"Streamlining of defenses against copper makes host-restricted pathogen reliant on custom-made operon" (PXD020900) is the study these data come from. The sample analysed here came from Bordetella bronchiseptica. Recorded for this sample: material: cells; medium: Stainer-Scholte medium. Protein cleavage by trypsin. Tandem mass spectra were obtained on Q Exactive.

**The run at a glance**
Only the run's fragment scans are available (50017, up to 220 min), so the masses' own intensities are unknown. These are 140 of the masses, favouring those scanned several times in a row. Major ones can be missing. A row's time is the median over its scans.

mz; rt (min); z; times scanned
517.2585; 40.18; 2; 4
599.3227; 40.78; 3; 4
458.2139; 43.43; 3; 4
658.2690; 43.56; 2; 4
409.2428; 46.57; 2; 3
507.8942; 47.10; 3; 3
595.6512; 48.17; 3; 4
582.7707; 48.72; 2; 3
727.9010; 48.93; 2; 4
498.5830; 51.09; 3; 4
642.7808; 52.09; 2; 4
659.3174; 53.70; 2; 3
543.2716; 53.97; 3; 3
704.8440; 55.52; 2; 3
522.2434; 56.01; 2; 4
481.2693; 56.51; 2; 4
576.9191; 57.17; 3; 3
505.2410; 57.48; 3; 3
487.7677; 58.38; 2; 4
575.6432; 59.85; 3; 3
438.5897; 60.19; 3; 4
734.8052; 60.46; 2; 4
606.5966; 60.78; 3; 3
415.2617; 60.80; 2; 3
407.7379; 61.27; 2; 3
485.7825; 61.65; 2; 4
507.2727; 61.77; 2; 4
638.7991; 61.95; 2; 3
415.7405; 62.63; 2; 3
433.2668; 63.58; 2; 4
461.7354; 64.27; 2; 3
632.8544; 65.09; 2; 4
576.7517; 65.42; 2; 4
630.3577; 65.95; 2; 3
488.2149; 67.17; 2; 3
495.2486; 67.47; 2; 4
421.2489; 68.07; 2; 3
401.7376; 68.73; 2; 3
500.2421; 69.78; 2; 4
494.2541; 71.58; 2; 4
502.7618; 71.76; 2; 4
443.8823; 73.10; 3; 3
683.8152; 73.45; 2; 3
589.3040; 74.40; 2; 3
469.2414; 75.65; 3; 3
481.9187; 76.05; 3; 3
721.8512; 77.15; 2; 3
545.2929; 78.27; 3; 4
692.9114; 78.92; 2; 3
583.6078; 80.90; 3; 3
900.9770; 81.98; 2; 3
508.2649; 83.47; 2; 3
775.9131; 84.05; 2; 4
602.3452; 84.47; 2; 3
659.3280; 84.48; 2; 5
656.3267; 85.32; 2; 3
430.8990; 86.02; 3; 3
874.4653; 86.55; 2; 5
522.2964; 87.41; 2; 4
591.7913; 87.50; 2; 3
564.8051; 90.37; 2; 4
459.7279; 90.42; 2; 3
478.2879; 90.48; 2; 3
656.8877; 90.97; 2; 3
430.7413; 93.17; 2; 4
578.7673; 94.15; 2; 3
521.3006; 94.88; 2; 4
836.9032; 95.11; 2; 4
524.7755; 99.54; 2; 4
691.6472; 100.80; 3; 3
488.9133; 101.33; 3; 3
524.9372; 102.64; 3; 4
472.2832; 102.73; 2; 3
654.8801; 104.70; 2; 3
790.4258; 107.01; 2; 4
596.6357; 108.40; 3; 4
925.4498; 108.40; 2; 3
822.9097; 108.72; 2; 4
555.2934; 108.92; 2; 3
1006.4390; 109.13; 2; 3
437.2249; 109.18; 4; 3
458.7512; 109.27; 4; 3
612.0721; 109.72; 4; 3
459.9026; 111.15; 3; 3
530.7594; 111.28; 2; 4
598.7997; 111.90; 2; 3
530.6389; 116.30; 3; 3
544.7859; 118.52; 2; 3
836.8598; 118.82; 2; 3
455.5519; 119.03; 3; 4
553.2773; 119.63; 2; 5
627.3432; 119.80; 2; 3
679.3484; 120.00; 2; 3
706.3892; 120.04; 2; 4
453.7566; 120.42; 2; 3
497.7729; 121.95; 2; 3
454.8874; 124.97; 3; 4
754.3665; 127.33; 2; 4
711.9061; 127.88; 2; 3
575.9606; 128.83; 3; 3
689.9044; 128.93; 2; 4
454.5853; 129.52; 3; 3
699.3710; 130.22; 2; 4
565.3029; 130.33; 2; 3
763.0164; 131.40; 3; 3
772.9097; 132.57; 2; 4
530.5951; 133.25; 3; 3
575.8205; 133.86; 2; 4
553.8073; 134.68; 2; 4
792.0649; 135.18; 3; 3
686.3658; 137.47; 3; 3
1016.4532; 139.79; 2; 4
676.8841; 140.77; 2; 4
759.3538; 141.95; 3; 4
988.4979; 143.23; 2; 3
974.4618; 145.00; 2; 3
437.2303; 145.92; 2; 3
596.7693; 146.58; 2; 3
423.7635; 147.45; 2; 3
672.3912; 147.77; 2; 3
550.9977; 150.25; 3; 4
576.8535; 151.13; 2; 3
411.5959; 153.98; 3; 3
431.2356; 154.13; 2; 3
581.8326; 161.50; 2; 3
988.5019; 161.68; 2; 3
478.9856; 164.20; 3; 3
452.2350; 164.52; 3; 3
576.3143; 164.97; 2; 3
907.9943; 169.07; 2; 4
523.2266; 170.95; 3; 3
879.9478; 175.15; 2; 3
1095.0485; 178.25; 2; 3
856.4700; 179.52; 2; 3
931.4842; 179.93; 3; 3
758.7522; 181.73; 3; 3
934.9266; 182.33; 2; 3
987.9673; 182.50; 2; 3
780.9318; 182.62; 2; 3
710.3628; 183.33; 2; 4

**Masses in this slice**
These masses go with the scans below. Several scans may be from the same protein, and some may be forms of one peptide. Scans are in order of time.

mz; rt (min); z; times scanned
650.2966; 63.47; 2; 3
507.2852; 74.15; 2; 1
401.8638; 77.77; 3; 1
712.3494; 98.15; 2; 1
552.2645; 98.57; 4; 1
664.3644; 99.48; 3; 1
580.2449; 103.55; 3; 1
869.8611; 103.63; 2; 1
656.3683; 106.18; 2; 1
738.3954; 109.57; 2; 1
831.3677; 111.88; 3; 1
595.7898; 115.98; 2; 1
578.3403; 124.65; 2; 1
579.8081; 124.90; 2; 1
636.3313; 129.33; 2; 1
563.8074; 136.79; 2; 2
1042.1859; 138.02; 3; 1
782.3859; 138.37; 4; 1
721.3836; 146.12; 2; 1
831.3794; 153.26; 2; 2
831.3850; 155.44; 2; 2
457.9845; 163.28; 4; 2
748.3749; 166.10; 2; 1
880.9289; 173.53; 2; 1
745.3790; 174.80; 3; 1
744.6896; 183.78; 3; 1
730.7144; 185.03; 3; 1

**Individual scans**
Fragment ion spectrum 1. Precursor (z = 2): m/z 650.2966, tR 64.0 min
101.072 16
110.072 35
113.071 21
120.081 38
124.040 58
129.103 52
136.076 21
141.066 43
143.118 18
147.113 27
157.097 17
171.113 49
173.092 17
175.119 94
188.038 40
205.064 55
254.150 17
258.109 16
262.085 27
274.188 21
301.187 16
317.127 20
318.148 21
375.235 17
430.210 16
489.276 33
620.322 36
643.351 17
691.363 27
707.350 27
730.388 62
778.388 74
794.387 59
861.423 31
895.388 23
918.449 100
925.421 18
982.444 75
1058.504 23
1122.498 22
Interpretation: unidentified

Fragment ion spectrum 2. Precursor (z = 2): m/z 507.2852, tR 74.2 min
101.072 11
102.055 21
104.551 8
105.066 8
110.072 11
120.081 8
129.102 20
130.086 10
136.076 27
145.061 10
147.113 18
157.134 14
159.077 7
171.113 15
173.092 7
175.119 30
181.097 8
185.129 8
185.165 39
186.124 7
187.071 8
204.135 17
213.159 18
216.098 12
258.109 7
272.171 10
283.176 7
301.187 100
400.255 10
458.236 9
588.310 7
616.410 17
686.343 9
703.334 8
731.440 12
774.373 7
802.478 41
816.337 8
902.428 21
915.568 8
Interpretation: SGEQVLVPGK - very strong
Source protein: Integration host factor subunit beta (ihfB, A0ABR4RD48)
Ions assigned:
* 147.113 = y1 +K
* 204.135 = y2 +G
* 301.187 = y3 +P
* 400.255 = y4 +V
* 145.061 = b2 +SG
* 129.102 = y1-H2O
* 130.086 = y1-NH3
* 186.124 = y2-H2O
* 283.176 = y3-H2O
* 101.072 = imm(Q)
* 102.055 = imm(E)
Apparently also in the isolation window: VLADTLVKR, 2+, precursor 507.82. Ions: y1 175.119, b2 213.159, y5 616.410, y6 731.440, y7 802.478, y8 915.568

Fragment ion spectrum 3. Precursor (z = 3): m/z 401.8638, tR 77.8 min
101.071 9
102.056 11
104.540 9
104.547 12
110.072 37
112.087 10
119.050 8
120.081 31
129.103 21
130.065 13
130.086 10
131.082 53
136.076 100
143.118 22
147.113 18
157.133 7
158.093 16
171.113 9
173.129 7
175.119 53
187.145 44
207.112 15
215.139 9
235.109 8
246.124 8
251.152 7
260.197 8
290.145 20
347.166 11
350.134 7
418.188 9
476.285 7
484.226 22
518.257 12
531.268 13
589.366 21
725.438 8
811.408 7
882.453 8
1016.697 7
Interpretation: SAYADVLHGDR - very strong
Source protein: DNA mismatch repair protein MutL (mutL, Q7WG61)
Ions assigned:
* 175.119 = y1 +R
* 290.145 = y2 +D
* 347.166 = y3 +G
* 484.226 = y4 +H
* 811.408 = y7 +DVL
* 882.453 = y8 +A
* 158.093 = y1-NH3
* 131.082 = a2
* 207.112 = int(AY-CO)
* 235.109 = int(AY)
* 251.152 = int(LH)
* 350.134 = int(YAD)
* 110.072 = imm(H)
* 112.087 = imm(R-NH3)
* 136.076 = imm(Y)

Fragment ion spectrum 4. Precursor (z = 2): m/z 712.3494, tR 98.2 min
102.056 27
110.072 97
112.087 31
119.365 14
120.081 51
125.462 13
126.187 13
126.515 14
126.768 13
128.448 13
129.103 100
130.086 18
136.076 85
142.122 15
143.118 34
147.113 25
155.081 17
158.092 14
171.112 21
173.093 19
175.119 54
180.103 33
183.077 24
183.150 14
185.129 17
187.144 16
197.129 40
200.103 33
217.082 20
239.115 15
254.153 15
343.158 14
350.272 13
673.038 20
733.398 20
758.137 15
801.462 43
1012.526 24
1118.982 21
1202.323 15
Interpretation: unknown

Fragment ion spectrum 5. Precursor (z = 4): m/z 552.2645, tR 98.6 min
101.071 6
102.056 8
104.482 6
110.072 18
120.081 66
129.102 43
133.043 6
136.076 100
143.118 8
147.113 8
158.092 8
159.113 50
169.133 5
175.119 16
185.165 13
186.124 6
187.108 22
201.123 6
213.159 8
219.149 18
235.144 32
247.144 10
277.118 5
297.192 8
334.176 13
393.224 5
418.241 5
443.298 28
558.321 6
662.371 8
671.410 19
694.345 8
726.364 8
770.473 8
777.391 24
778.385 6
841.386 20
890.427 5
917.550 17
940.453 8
Interpretation: unassigned
Part of the spectrum fits: SVFVIDPAKK, 2+, precursor 552.33. Ions: y1 147.113, b2 187.108, b3 334.176, y4 443.298, y5 558.321, y6 671.410, y7 770.473, y8 917.550

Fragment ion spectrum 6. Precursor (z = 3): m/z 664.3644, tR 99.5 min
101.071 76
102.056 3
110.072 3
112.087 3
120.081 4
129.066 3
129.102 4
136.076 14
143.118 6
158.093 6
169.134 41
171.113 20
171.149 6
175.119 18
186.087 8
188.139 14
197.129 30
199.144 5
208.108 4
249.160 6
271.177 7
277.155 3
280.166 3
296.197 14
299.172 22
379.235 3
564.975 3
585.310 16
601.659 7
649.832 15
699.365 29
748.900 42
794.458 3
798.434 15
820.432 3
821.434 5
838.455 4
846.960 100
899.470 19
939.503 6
Interpretation: LGQPVVVENRPGASGNIGAR - very strong
Source protein: Tripartite tricarboxylate transporter family receptor (L490_4107, A0ABR4RJN9)
Ions assigned:
* 175.119 = y1 +R
* 899.470 = y10
* 585.310 = y12++ +NR
* 649.832 = y13++ +E
* 699.365 = y14++ +V
* 748.900 = y15++ +V
* 798.434 = y16++ +V
* 846.960 = y17++ +P
* 564.975 = y17+++
* 939.503 = y19++ +GQ
* 171.113 = b2 +LG
* 299.172 = b3 +Q
* 158.093 = y1-NH3
* 838.455 = y17-NH3++
* 143.118 = a2
* 271.177 = a3
* 129.066 = int(GA)
* 169.134 = int(PV-CO)
* 171.149 = int(VV-CO)
* 186.087 = int(GQ)
* 197.129 = int(PV)
* 199.144 = int(VV)
* 296.197 = int(PVV)
* 101.071 = imm(Q)
* 102.056 = imm(E)
* 112.087 = imm(R-NH3)

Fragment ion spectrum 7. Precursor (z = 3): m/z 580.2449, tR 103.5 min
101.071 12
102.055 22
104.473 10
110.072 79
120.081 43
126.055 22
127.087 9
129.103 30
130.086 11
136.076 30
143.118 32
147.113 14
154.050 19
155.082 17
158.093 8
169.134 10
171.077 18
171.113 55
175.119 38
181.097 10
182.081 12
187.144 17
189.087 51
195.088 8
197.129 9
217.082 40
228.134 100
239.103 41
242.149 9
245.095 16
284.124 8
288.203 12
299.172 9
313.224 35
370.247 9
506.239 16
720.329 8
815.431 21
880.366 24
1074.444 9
Interpretation: SEATEFGHC[Carbamidomethyl]VDAMER - strong
Source protein: DNA mismatch repair protein MutL (mutL, Q7WG61)
Ions assigned:
* 175.119 = y1 +R
* 506.239 = y4 +AME
* 720.329 = y6 +VD
* 880.366 = y7 +C[Carbamidomethyl]
* 1074.444 = y9 +GH
* 217.082 = b2 +SE
* 158.093 = y1-NH3
* 189.087 = a2
* 102.055 = imm(E)
* 110.072 = imm(H)
* 120.081 = imm(F)

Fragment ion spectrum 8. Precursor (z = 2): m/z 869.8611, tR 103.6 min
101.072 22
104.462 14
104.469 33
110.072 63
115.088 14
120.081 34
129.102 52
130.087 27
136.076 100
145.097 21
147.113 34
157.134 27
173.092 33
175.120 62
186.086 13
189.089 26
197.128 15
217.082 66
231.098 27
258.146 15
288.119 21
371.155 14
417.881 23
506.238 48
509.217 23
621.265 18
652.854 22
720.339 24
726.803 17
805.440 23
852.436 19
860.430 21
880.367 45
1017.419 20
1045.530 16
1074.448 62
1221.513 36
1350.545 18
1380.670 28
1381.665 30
The same neutral mass as scan 7, at another charge and at about the same time. Shared peaks include scan 7's b2, y1, y4, y6, y7 and y9.
Interpretation: SEATEFGHC[Carbamidomethyl]VDAMER - very strong
Source protein: DNA mismatch repair protein MutL (mutL, Q7WG61)
Ions assigned:
* 175.120 = y1 +R
* 506.238 = y4 +AME
* 621.265 = y5 +D
* 720.339 = y6 +V
* 880.367 = y7 +C[Carbamidomethyl]
* 1017.419 = y8 +H
* 509.217 = y8++
* 1074.448 = y9 +G
* 1221.513 = y10 +F
* 1350.545 = y11 +E
* 217.082 = b2 +SE
* 288.119 = b3 +A
* 371.155 = b4-H2O
* 189.089 = a2
* 145.097 = int(AT-CO)
* 173.092 = int(AT)
* 231.098 = int(TE)
* 110.072 = imm(H)
* 120.081 = imm(F)

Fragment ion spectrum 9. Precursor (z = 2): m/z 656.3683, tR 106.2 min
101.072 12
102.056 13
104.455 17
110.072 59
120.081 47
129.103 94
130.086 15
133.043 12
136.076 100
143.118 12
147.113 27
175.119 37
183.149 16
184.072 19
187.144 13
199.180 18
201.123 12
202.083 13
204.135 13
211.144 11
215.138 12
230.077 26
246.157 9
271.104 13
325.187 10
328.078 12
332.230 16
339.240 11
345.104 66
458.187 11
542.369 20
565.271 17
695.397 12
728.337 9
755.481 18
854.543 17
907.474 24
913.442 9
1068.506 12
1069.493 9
Interpretation: DNDLVVNPIKGK - very strong
Source protein: Large ribosomal subunit assembly factor BipA (typA, A0ABR4RCL0)
Ions assigned:
* 147.113 = y1 +K
* 204.135 = y2 +G
* 332.230 = y3 +K
* 542.369 = y5 +PI
* 755.481 = y7 +VN
* 854.543 = y8 +V
* 230.077 = b2 +DN
* 345.104 = b3 +D
* 458.187 = b4 +L
* 129.103 = y1-H2O
* 130.086 = y1-NH3
* 328.078 = b3-NH3
* 202.083 = a2
* 325.187 = int(NPI)
* 339.240 = int(PIK)

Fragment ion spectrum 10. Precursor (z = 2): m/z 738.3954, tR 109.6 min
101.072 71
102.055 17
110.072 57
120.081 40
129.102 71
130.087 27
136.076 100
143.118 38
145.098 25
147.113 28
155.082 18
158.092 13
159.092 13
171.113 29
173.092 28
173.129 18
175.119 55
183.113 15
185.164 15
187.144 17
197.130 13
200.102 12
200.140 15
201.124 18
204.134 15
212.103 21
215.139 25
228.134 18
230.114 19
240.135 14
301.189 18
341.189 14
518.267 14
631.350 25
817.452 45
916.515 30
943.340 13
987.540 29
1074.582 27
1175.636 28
Interpretation: TAQTSAVSVISAANR - very strong
Source protein: Glutamate 5-kinase (proB, Q7WQL9)
Ions assigned:
* 175.119 = y1 +R
* 518.267 = y5
* 631.350 = y6 +I
* 817.452 = y8 +SV
* 916.515 = y9 +V
* 1074.582 = y11 +SA
* 1175.636 = y12 +T
* 173.092 = b2 +TA
* 158.092 = y1-NH3
* 155.082 = b2-H2O
* 145.098 = a2
* 212.103 = int(SAA-H2O)
* 230.114 = int(SAA)
* 101.072 = imm(Q)

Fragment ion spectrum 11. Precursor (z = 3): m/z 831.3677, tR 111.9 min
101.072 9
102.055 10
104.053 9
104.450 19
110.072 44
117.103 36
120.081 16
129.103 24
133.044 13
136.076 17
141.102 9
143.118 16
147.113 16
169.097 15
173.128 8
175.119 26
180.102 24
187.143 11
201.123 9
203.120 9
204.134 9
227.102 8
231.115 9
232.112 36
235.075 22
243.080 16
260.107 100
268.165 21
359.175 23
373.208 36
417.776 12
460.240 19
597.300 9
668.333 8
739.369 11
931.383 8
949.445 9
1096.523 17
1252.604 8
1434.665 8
Interpretation: no confident match

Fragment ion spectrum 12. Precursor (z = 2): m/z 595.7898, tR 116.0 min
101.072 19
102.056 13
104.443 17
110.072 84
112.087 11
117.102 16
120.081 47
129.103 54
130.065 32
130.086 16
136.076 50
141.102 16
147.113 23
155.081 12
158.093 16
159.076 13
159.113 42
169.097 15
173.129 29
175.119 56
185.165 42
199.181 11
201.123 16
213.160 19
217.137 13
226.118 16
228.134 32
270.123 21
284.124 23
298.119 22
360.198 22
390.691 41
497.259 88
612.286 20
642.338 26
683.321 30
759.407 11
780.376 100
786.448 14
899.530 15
Interpretation: [Gln->pyro-Glu]-QWLPADHGQR - very strong
Source protein: DNA mismatch repair protein MutL (mutL, Q7WG61)
Ions assigned:
* 175.119 = y1 +R
* 360.198 = y3 +GQ
* 497.259 = y4 +H
* 612.286 = y5 +D
* 683.321 = y6 +A
* 780.376 = y7 +P
* 390.691 = y7++
* 298.119 = b2 +[Gln->pyro-Glu]-QW
* 158.093 = y1-NH3
* 270.123 = a2
* 141.102 = int(PA-CO)
* 169.097 = int(PA)
* 284.124 = int(PAD)
* 101.072 = imm(Q)
* 110.072 = imm(H)
* 112.087 = imm(R-NH3)

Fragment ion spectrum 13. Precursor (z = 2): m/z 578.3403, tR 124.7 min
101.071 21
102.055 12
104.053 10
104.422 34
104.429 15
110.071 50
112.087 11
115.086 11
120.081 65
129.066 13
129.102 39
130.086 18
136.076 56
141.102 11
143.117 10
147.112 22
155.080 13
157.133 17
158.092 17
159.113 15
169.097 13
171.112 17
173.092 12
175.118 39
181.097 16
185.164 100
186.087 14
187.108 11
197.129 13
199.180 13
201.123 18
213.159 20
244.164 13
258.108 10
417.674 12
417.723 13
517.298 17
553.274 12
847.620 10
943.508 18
Interpretation: VLGQQLGEALK - weak
Source protein: Tripartite tricarboxylate transporter family receptor (L490_2628, A0ABR4REB5), if the peptide is right
Ions assigned:
* 147.112 = y1 +K
* 517.298 = y5
* 943.508 = y9
* 213.159 = b2 +VL
* 129.102 = y1-H2O
* 130.086 = y1-NH3
* 185.164 = a2
* 258.108 = int(GEA)
* 101.071 = imm(Q)
* 102.055 = imm(E)

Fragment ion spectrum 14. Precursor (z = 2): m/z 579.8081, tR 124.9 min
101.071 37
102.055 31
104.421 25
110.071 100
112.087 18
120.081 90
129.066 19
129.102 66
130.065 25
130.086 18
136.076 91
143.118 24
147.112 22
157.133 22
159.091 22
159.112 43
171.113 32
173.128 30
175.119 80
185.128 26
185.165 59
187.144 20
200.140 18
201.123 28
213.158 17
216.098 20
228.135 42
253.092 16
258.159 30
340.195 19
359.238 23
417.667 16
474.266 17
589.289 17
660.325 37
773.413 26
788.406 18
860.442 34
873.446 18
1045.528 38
Interpretation: IGGASLADDLAR - very strong
Source protein: Enolase C-terminal domain-like protein (L490_2627, A0ABR4RD93)
Ions assigned:
* 175.119 = y1 +R
* 359.238 = y3 +LA
* 474.266 = y4 +D
* 589.289 = y5 +D
* 660.325 = y6 +A
* 773.413 = y7 +L
* 860.442 = y8 +S
* 1045.528 = y11 +GGA
* 171.113 = b2 +IG
* 228.135 = b3 +G
* 143.118 = a2
* 200.140 = a3
* 216.098 = int(GAS)
* 112.087 = imm(R-NH3)

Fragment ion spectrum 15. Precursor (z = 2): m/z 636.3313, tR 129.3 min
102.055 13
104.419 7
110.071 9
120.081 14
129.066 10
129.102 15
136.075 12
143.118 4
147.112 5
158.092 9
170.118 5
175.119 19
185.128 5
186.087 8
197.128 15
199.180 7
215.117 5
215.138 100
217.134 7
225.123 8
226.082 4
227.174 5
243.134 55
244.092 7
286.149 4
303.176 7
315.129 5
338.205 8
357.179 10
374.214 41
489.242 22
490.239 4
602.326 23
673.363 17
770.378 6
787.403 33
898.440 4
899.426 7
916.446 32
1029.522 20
Interpretation: EILENAIDAGAR - very strong
Source protein: DNA mismatch repair protein MutL (mutL, Q7WG61)
Ions assigned:
* 175.119 = y1 +R
* 303.176 = y3 +GA
* 374.214 = y4 +A
* 489.242 = y5 +D
* 602.326 = y6 +I
* 673.363 = y7 +A
* 787.403 = y8 +N
* 916.446 = y9 +E
* 1029.522 = y10 +L
* 243.134 = b2 +EI
* 898.440 = b8
* 158.092 = y1-NH3
* 286.149 = y3-NH3
* 770.378 = y8-NH3
* 899.426 = y9-NH3
* 225.123 = b2-H2O
* 338.205 = b3-H2O
* 102.055 = a1
* 215.138 = a2
* 129.066 = int(AG)
* 185.128 = int(AI)
* 186.087 = int(NA)
* 199.180 = int(IL-CO)
* 226.082 = int(EN-H2O)
* 227.174 = int(IL)
* 244.092 = int(EN)
* 315.129 = int(ENA)
* 357.179 = int(LEN)

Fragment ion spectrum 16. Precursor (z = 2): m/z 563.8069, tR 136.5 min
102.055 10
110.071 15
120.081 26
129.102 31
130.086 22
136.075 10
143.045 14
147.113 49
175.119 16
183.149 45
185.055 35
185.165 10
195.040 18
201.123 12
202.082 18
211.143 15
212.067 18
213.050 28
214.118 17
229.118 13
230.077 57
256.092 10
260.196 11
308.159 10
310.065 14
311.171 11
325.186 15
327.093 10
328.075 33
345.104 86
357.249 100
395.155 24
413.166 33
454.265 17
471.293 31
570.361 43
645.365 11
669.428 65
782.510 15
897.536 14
Relative to scan 9, this peptide measures about 185.12 Da lighter. The peaks in common include scan 9's b2, b3 and y1. Shifted by that mass: that scan's y5 to 357.249 (y3 here), y7 to 570.361 (y5 here), y8 to 669.428 (y6 here).
Interpretation: DNDLVVNPIK - very strong
Source protein: Large ribosomal subunit assembly factor BipA (typA, A0ABR4RCL0)
Ions assigned:
* 147.113 = y1 +K
* 260.196 = y2 +I
* 357.249 = y3 +P
* 471.293 = y4 +N
* 570.361 = y5 +V
* 669.428 = y6 +V
* 782.510 = y7 +L
* 897.536 = y8 +D
* 230.077 = b2 +DN
* 345.104 = b3 +D
* 129.102 = y1-H2O
* 130.086 = y1-NH3
* 454.265 = y4-NH3
* 212.067 = b2-H2O
* 213.050 = b2-NH3
* 327.093 = b3-H2O
* 328.075 = b3-NH3
* 202.082 = a2
* 183.149 = int(PI-CO)
* 201.123 = int(DL-CO)
* 211.143 = int(PI)
* 214.118 = int(VN)
* 229.118 = int(DL)
* 311.171 = int(VNP)
* 325.186 = int(NPI)

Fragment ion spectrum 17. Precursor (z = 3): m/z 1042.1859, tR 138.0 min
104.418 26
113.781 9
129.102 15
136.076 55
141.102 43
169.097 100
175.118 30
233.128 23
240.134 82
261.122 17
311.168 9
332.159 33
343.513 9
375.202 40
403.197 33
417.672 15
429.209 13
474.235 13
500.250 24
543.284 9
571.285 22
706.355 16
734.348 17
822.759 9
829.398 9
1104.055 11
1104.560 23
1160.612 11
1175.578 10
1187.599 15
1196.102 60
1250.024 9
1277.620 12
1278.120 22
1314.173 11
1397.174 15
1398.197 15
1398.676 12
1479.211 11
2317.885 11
Interpretation: APYPAAYPSPGQSPYQGSPARPHTQVPFR - strong
Source protein: DNA mismatch repair protein MutL (mutL, Q7WG61)
Ions assigned:
* 175.118 = y1 +R
* 1104.055 = y20++
* 1196.102 = y22++ +PS
* 1277.620 = y23++ +Y
* 1397.174 = y26++ +PAA
* 169.097 = b2 +AP
* 332.159 = b3 +Y
* 429.209 = b4 +P
* 500.250 = b5 +A
* 571.285 = b6 +A
* 734.348 = b7 +Y
* 1187.599 = y22-NH3++
* 141.102 = a2
* 706.355 = a7
* 233.128 = int(PY-CO)
* 240.134 = int(PAA)
* 261.122 = int(PY)
* 403.197 = int(YPAA)
* 136.076 = imm(Y)
* 1104.560 = y20++ 13C
* 1278.120 = y23++ 13C

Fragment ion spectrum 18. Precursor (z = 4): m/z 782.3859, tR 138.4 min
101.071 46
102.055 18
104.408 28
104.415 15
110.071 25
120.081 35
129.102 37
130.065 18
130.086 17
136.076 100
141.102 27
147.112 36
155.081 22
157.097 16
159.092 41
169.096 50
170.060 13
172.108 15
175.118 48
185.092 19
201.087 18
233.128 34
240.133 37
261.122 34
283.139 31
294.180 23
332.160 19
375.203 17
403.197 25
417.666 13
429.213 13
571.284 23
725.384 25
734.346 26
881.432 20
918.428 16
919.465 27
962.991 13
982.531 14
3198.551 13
Interpretation: APYPAAYPSPGQ[Deamidated]SPYQGSPARPHTQVPFR selected as M+1 - weak / APYPAAYPSPGQSPYQGSPARPHTQVPFR selected as M+2 - very weak
Source protein: DNA mismatch repair protein MutL (mutL, Q7WG61)
Ions assigned (best match):
* 175.118 = y1 +R
* 725.384 = y13++
* 919.465 = y16++ +PYQ
* 962.991 = y17++ +S
* 169.096 = b2 +AP
* 332.160 = b3 +Y
* 429.213 = b4 +P
* 571.284 = b6 +AA
* 734.346 = b7 +Y
* 918.428 = b9 +PS
* 141.102 = a2
* 155.081 = int(PG)
* 157.097 = int(PS-CO)
* 185.092 = int(PS)
* 233.128 = int(PY-CO)
* 240.133 = int(PAA)
* 261.122 = int(PY)
* 403.197 = int(YPAA)
* 101.071 = imm(Q)
* 110.071 = imm(H)
* 120.081 = imm(F)
* 136.076 = imm(Y)

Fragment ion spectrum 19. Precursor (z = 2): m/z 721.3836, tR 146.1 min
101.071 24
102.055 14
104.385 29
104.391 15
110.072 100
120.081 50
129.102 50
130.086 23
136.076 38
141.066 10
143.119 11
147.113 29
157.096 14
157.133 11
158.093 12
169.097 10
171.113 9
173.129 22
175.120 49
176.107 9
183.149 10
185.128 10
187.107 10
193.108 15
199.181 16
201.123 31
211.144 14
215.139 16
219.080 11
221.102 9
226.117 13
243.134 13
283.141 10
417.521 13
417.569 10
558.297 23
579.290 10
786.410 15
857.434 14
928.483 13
Interpretation: SLIEAAAIDGASPAR - moderate
Source protein: sn-glycerol-3-phosphate transport system permease protein UgpA (L490_2728, A0ABR4RMT6), if the peptide is right
Ions assigned:
* 175.120 = y1 +R
* 558.297 = y6
* 786.410 = y8 +ID
* 928.483 = y10 +AA
* 201.123 = b2 +SL
* 158.093 = y1-NH3
* 173.129 = a2
* 102.055 = imm(E)

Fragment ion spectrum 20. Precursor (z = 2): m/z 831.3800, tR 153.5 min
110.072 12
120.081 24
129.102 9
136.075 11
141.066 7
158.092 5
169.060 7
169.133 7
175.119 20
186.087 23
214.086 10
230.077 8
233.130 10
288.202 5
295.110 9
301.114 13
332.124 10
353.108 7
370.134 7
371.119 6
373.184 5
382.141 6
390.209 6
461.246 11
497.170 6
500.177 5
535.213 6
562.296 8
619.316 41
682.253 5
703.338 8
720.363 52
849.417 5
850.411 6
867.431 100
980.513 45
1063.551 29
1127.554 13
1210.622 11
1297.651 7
Interpretation: ANDSFM[Oxidation]IFTGTANTR - very strong
Source protein: Ribose-phosphate pyrophosphokinase (prs, A0ABR4RI33)
Ions assigned:
* 175.119 = y1 +R
* 390.209 = y3 +NT
* 461.246 = y4 +A
* 562.296 = y5 +T
* 619.316 = y6 +G
* 720.363 = y7 +T
* 867.431 = y8 +F
* 980.513 = y9 +I
* 1127.554 = y10 +M[Oxidation]
* 186.087 = b2 +AN
* 301.114 = b3 +D
* 535.213 = b5 +SF
* 682.253 = b6 +M[Oxidation]
* 373.184 = y3-NH3
* 703.338 = y7-NH3
* 849.417 = y8-H2O
* 850.411 = y8-NH3
* 1063.551 = y10-CH4SO
* 1210.622 = y11-CH4SO
* 1297.651 = y12-CH4SO
* 169.060 = b2-NH3
* 370.134 = b4-H2O
* 371.119 = b4-NH3
* 158.092 = a2
* 230.077 = int(ND)
* 295.110 = int(FM[Oxidation])
* 382.141 = int(SFM[Oxidation])
* 497.170 = int(DSFM[Oxidation])
* 120.081 = imm(F)

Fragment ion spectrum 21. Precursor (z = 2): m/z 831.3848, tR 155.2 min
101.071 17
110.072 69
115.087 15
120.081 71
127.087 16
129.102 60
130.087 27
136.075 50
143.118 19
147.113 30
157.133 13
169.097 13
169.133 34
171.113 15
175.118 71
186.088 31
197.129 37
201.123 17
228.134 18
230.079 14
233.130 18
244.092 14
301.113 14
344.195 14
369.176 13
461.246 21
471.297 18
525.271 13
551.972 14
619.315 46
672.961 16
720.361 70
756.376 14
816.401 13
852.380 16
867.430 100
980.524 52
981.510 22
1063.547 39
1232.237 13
Same precursor as scan 20, but 2 min later. The peaks in common include that scan's b2, b3, y1, y4, y6, y7 and y8.
Interpretation: ANDSFM[Oxidation]IFTGTANTR - very strong
Source protein: Ribose-phosphate pyrophosphokinase (prs, A0ABR4RI33)
Ions assigned:
* 175.118 = y1 +R
* 461.246 = y4 +ANT
* 619.315 = y6 +GT
* 720.361 = y7 +T
* 867.430 = y8 +F
* 186.088 = b2 +AN
* 301.113 = b3 +D
* 1063.547 = y10-CH4SO
* 120.081 = imm(F)

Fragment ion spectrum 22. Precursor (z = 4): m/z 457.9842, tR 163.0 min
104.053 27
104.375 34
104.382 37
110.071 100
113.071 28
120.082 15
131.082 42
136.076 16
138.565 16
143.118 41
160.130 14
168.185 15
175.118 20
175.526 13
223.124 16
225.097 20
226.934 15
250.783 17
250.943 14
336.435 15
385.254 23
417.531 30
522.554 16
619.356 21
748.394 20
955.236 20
Interpretation: GTGLMSHIFHEYAPLR - strong
Source protein: Large ribosomal subunit assembly factor BipA (typA, A0ABR4RCL0)
Ions assigned:
* 175.118 = y1 +R
* 385.254 = y3 +PL
* 619.356 = y5 +YA
* 748.394 = y6 +E
* 131.082 = a2
* 225.097 = int(SH)
* 104.053 = imm(M)
* 110.071 = imm(H)
* 120.082 = imm(F)
* 136.076 = imm(Y)

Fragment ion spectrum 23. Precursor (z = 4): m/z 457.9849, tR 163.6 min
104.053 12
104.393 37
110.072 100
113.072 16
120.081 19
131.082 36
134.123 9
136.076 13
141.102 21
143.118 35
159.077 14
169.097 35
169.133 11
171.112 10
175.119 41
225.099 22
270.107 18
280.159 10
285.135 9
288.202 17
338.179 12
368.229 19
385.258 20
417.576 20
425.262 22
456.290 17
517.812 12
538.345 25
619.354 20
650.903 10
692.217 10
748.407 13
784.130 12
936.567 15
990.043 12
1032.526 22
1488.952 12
Same precursor as scan 22. Shared peaks include that scan's y1, y3, y5 and y6.
Interpretation: GTGLMSHIFHEYAPLR - very strong
Source protein: Large ribosomal subunit assembly factor BipA (typA, A0ABR4RCL0)
Ions assigned:
* 175.119 = y1 +R
* 288.202 = y2 +L
* 385.258 = y3 +P
* 456.290 = y4 +A
* 619.354 = y5 +Y
* 748.407 = y6 +E
* 1032.526 = y8 +FH
* 159.077 = b2 +GT
* 368.229 = y3-NH3
* 131.082 = a2
* 141.102 = int(AP-CO)
* 143.118 = int(GL-CO)
* 169.097 = int(AP)
* 171.112 = int(GL)
* 225.099 = int(SH)
* 285.135 = int(FH)
* 104.053 = imm(M)
* 110.072 = imm(H)
* 120.081 = imm(F)
* 136.076 = imm(Y)

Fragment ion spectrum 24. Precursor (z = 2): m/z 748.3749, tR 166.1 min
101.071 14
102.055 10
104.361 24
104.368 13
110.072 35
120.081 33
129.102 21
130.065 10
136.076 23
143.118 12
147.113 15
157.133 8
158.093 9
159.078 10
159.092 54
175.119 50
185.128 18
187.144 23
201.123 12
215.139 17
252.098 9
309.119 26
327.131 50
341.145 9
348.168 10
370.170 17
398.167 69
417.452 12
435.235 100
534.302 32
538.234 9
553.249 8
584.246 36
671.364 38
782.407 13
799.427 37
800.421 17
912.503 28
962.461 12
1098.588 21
Interpretation: [Gln->pyro-Glu]-QASGAWLQHVPYR - very strong
Source protein: Tripartite tricarboxylate transporter family receptor (L490_4107, A0ABR4RJN9)
Ions assigned:
* 175.119 = y1 +R
* 435.235 = y3 +PY
* 534.302 = y4 +V
* 671.364 = y5 +H
* 799.427 = y6 +Q
* 912.503 = y7 +L
* 1098.588 = y8 +W
* 327.131 = b4
* 398.167 = b5 +A
* 584.246 = b6 +W
* 962.461 = b9 +LQH
* 158.093 = y1-NH3
* 782.407 = y6-NH3
* 252.098 = b3-H2O
* 309.119 = b4-H2O
* 370.170 = a5
* 159.078 = int(AS)
* 101.071 = imm(Q)
* 110.072 = imm(H)
* 136.076 = imm(Y)
* 159.092 = imm(W)

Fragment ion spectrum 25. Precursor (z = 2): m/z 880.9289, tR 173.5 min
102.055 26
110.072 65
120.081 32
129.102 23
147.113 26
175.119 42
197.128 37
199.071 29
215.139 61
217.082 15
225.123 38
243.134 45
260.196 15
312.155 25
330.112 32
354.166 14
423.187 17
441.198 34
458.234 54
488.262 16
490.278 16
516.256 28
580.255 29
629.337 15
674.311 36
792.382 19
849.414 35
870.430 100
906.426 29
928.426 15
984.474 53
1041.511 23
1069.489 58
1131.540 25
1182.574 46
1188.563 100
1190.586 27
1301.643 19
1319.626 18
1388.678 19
Interpretation: ELESLGFNPVSEGPER selected as M+1 - very strong
Source protein: Tripartite tricarboxylate transporter family receptor (L490_4107, A0ABR4RJN9)
Ions assigned:
* 175.119 = y1 +R
* 458.234 = y4 +GPE
* 674.311 = y6 +SE
* 870.430 = y8 +PV
* 984.474 = y9 +N
* 1131.540 = y10 +F
* 1188.563 = y11 +G
* 1301.643 = y12 +L
* 1388.678 = y13 +S
* 243.134 = b2 +EL
* 225.123 = b2-H2O
* 354.166 = b3-H2O
* 441.198 = b4-H2O
* 102.055 = a1
* 215.139 = a2
* 197.128 = int(PV)
* 199.071 = int(ES-H2O)
* 217.082 = int(ES)
* 120.081 = imm(F)

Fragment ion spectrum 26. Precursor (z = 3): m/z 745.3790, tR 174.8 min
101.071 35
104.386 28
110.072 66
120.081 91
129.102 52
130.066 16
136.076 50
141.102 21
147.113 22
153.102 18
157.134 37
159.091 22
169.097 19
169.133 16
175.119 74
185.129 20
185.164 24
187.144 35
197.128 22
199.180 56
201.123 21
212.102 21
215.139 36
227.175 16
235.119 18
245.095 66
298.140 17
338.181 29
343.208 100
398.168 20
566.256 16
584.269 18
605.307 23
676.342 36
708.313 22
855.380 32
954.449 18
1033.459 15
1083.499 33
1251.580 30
Interpretation: LLQAAPHELLDDGGQAFDPAR - strong
Source protein: Enolase C-terminal domain-like protein (L490_2627, A0ABR4RD93)
Ions assigned:
* 175.119 = y1 +R
* 343.208 = y3 +PA
* 605.307 = y5 +FD
* 676.342 = y6 +A
* 1033.459 = y10
* 227.175 = b2 +LL
* 199.180 = a2
* 101.071 = imm(Q)
* 110.072 = imm(H)
* 120.081 = imm(F)
Apparently also in the isolation window: GVPNADSVPM[Oxidation]PAEVFSTESER, 3+, precursor 745.68. Ions: y6 708.313, y7 855.380, y8 954.449, y9 1083.499, y11 1251.580

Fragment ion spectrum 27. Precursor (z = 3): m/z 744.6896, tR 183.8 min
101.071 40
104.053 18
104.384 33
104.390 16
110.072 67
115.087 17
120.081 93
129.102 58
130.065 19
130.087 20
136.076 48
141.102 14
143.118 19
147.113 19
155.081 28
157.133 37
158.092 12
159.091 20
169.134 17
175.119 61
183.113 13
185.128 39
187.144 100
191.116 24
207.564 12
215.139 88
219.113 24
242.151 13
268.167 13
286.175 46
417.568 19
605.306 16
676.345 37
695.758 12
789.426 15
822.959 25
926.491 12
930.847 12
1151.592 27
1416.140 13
Interpretation: TLAFASC[Carbamidomethyl]GN[Deamidated]GTPQHLAGEMLR - strong
Source protein: Tripartite tricarboxylate transporter family receptor (L490_4107, A0ABR4RJN9)
Ions assigned:
* 175.119 = y1 +R
* 605.306 = y5
* 676.345 = y6 +A
* 789.426 = y7 +L
* 926.491 = y8 +H
* 1151.592 = y10 +PQ
* 215.139 = b2 +TL
* 286.175 = b3 +A
* 158.092 = y1-NH3
* 268.167 = b3-H2O
* 187.144 = a2
* 157.133 = int(LA-CO)
* 185.128 = int(LA)
* 191.116 = int(AF-CO)
* 219.113 = int(AF)
* 242.151 = int(LAG)
* 101.071 = imm(Q)
* 104.053 = imm(M)
* 110.072 = imm(H)
* 120.081 = imm(F)

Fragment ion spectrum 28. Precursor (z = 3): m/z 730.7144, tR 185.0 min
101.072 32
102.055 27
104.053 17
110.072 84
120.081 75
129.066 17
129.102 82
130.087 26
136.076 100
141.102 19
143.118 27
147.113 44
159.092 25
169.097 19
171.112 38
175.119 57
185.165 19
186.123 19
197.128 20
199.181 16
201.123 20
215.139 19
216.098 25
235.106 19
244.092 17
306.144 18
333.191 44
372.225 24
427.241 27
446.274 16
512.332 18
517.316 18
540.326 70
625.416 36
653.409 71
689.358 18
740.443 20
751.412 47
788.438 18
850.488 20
Interpretation: RNGVLISQDNGDAVAYALWK - very strong
Source protein: Large ribosomal subunit assembly factor BipA (typA, A0ABR4RCL0)
Ions assigned:
* 147.113 = y1 +K
* 333.191 = y2 +W
* 446.274 = y3 +L
* 517.316 = y4 +A
* 751.412 = y6 +AY
* 850.488 = y7 +V
* 427.241 = b4
* 540.326 = b5 +L
* 653.409 = b6 +I
* 740.443 = b7 +S
* 129.102 = y1-H2O
* 130.087 = y1-NH3
* 512.332 = a5
* 625.416 = a6
* 244.092 = int(GDA)
* 306.144 = int(AYA)
* 101.072 = imm(Q)
* 136.076 = imm(Y)
* 159.092 = imm(W)

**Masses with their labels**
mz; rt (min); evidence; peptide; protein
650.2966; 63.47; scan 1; no label; -
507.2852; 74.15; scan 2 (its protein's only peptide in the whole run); SGEQVLVPGK; ihfB (rests on one peptide)
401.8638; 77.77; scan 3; SAYADVLHGDR; mutL
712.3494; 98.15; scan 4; no label; -
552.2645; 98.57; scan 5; no label; -
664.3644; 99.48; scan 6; LGQPVVVENRPGASGNIGAR; Tripartite tricarboxylate transporter family receptor (A0ABR4RJN9)
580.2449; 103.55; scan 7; SEATEFGHC[Carbamidomethyl]VDAMER; mutL
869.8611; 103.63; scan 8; SEATEFGHC[Carbamidomethyl]VDAMER; mutL
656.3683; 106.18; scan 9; DNDLVVNPIKGK; typA
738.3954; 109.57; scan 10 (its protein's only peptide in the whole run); TAQTSAVSVISAANR; proB (rests on one peptide)
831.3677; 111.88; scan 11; no label; -
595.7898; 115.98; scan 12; [Gln->pyro-Glu]-QWLPADHGQR; mutL
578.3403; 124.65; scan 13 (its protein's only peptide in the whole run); VLGQQLGEALK (uncertain); Tripartite tricarboxylate transporter family receptor (A0ABR4REB5), if the peptide is right (rests on one peptide)
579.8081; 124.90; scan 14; IGGASLADDLAR; Enolase C-terminal domain-like protein (A0ABR4RD93)
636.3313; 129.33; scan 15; EILENAIDAGAR; mutL
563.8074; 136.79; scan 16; DNDLVVNPIK; typA
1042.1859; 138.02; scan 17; APYPAAYPSPGQSPYQGSPARPHTQVPFR; mutL
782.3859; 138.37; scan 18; APYPAAYPSPGQ[Deamidated]SPYQGSPARPHTQVPFR selected as M+1 (uncertain); mutL
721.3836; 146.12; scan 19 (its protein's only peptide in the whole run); SLIEAAAIDGASPAR (uncertain); sn-glycerol-3-phosphate transport system permease protein UgpA (A0ABR4RMT6), if the peptide is right (rests on one peptide)
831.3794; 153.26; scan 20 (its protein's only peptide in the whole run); ANDSFM[Oxidation]IFTGTANTR; prs (rests on one peptide)
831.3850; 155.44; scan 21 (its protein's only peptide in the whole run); ANDSFM[Oxidation]IFTGTANTR; prs (rests on one peptide)
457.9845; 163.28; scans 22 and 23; GTGLMSHIFHEYAPLR; typA
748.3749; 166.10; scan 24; [Gln->pyro-Glu]-QASGAWLQHVPYR; Tripartite tricarboxylate transporter family receptor (A0ABR4RJN9)
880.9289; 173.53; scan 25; ELESLGFNPVSEGPER selected as M+1; Tripartite tricarboxylate transporter family receptor (A0ABR4RJN9)
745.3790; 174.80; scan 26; LLQAAPHELLDDGGQAFDPAR; Enolase C-terminal domain-like protein (A0ABR4RD93)
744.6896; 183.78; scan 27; TLAFASC[Carbamidomethyl]GN[Deamidated]GTPQHLAGEMLR; Tripartite tricarboxylate transporter family receptor (A0ABR4RJN9)
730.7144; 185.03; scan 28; RNGVLISQDNGDAVAYALWK; typA

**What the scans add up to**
- Scans 3, 7, 8, 12, 15, 17 and 18: 5 peptides of DNA mismatch repair protein MutL (mutL, Q7WG61). These scans cover residues 33-44, 163-177, 198-207, 269-279 and 364-392 of its 629 residues.
- Scans 6, 24, 25 and 27: 4 peptides of Tripartite tricarboxylate transporter family receptor (L490_4107, A0ABR4RJN9). These scans cover residues 62-81, 155-188 and 287-302 of its 326 residues.
- Scans 9, 16, 22, 23 and 28: 4 peptides of Large ribosomal subunit assembly factor BipA (typA, A0ABR4RCL0). These scans cover residues 462-477, 485-504 and 531-542 of its 606 residues.
- Scans 14 and 26: 2 peptides of Enolase C-terminal domain-like protein (L490_2627, A0ABR4RD93). These scans cover residues 70-90 and 185-196 of its 392 residues.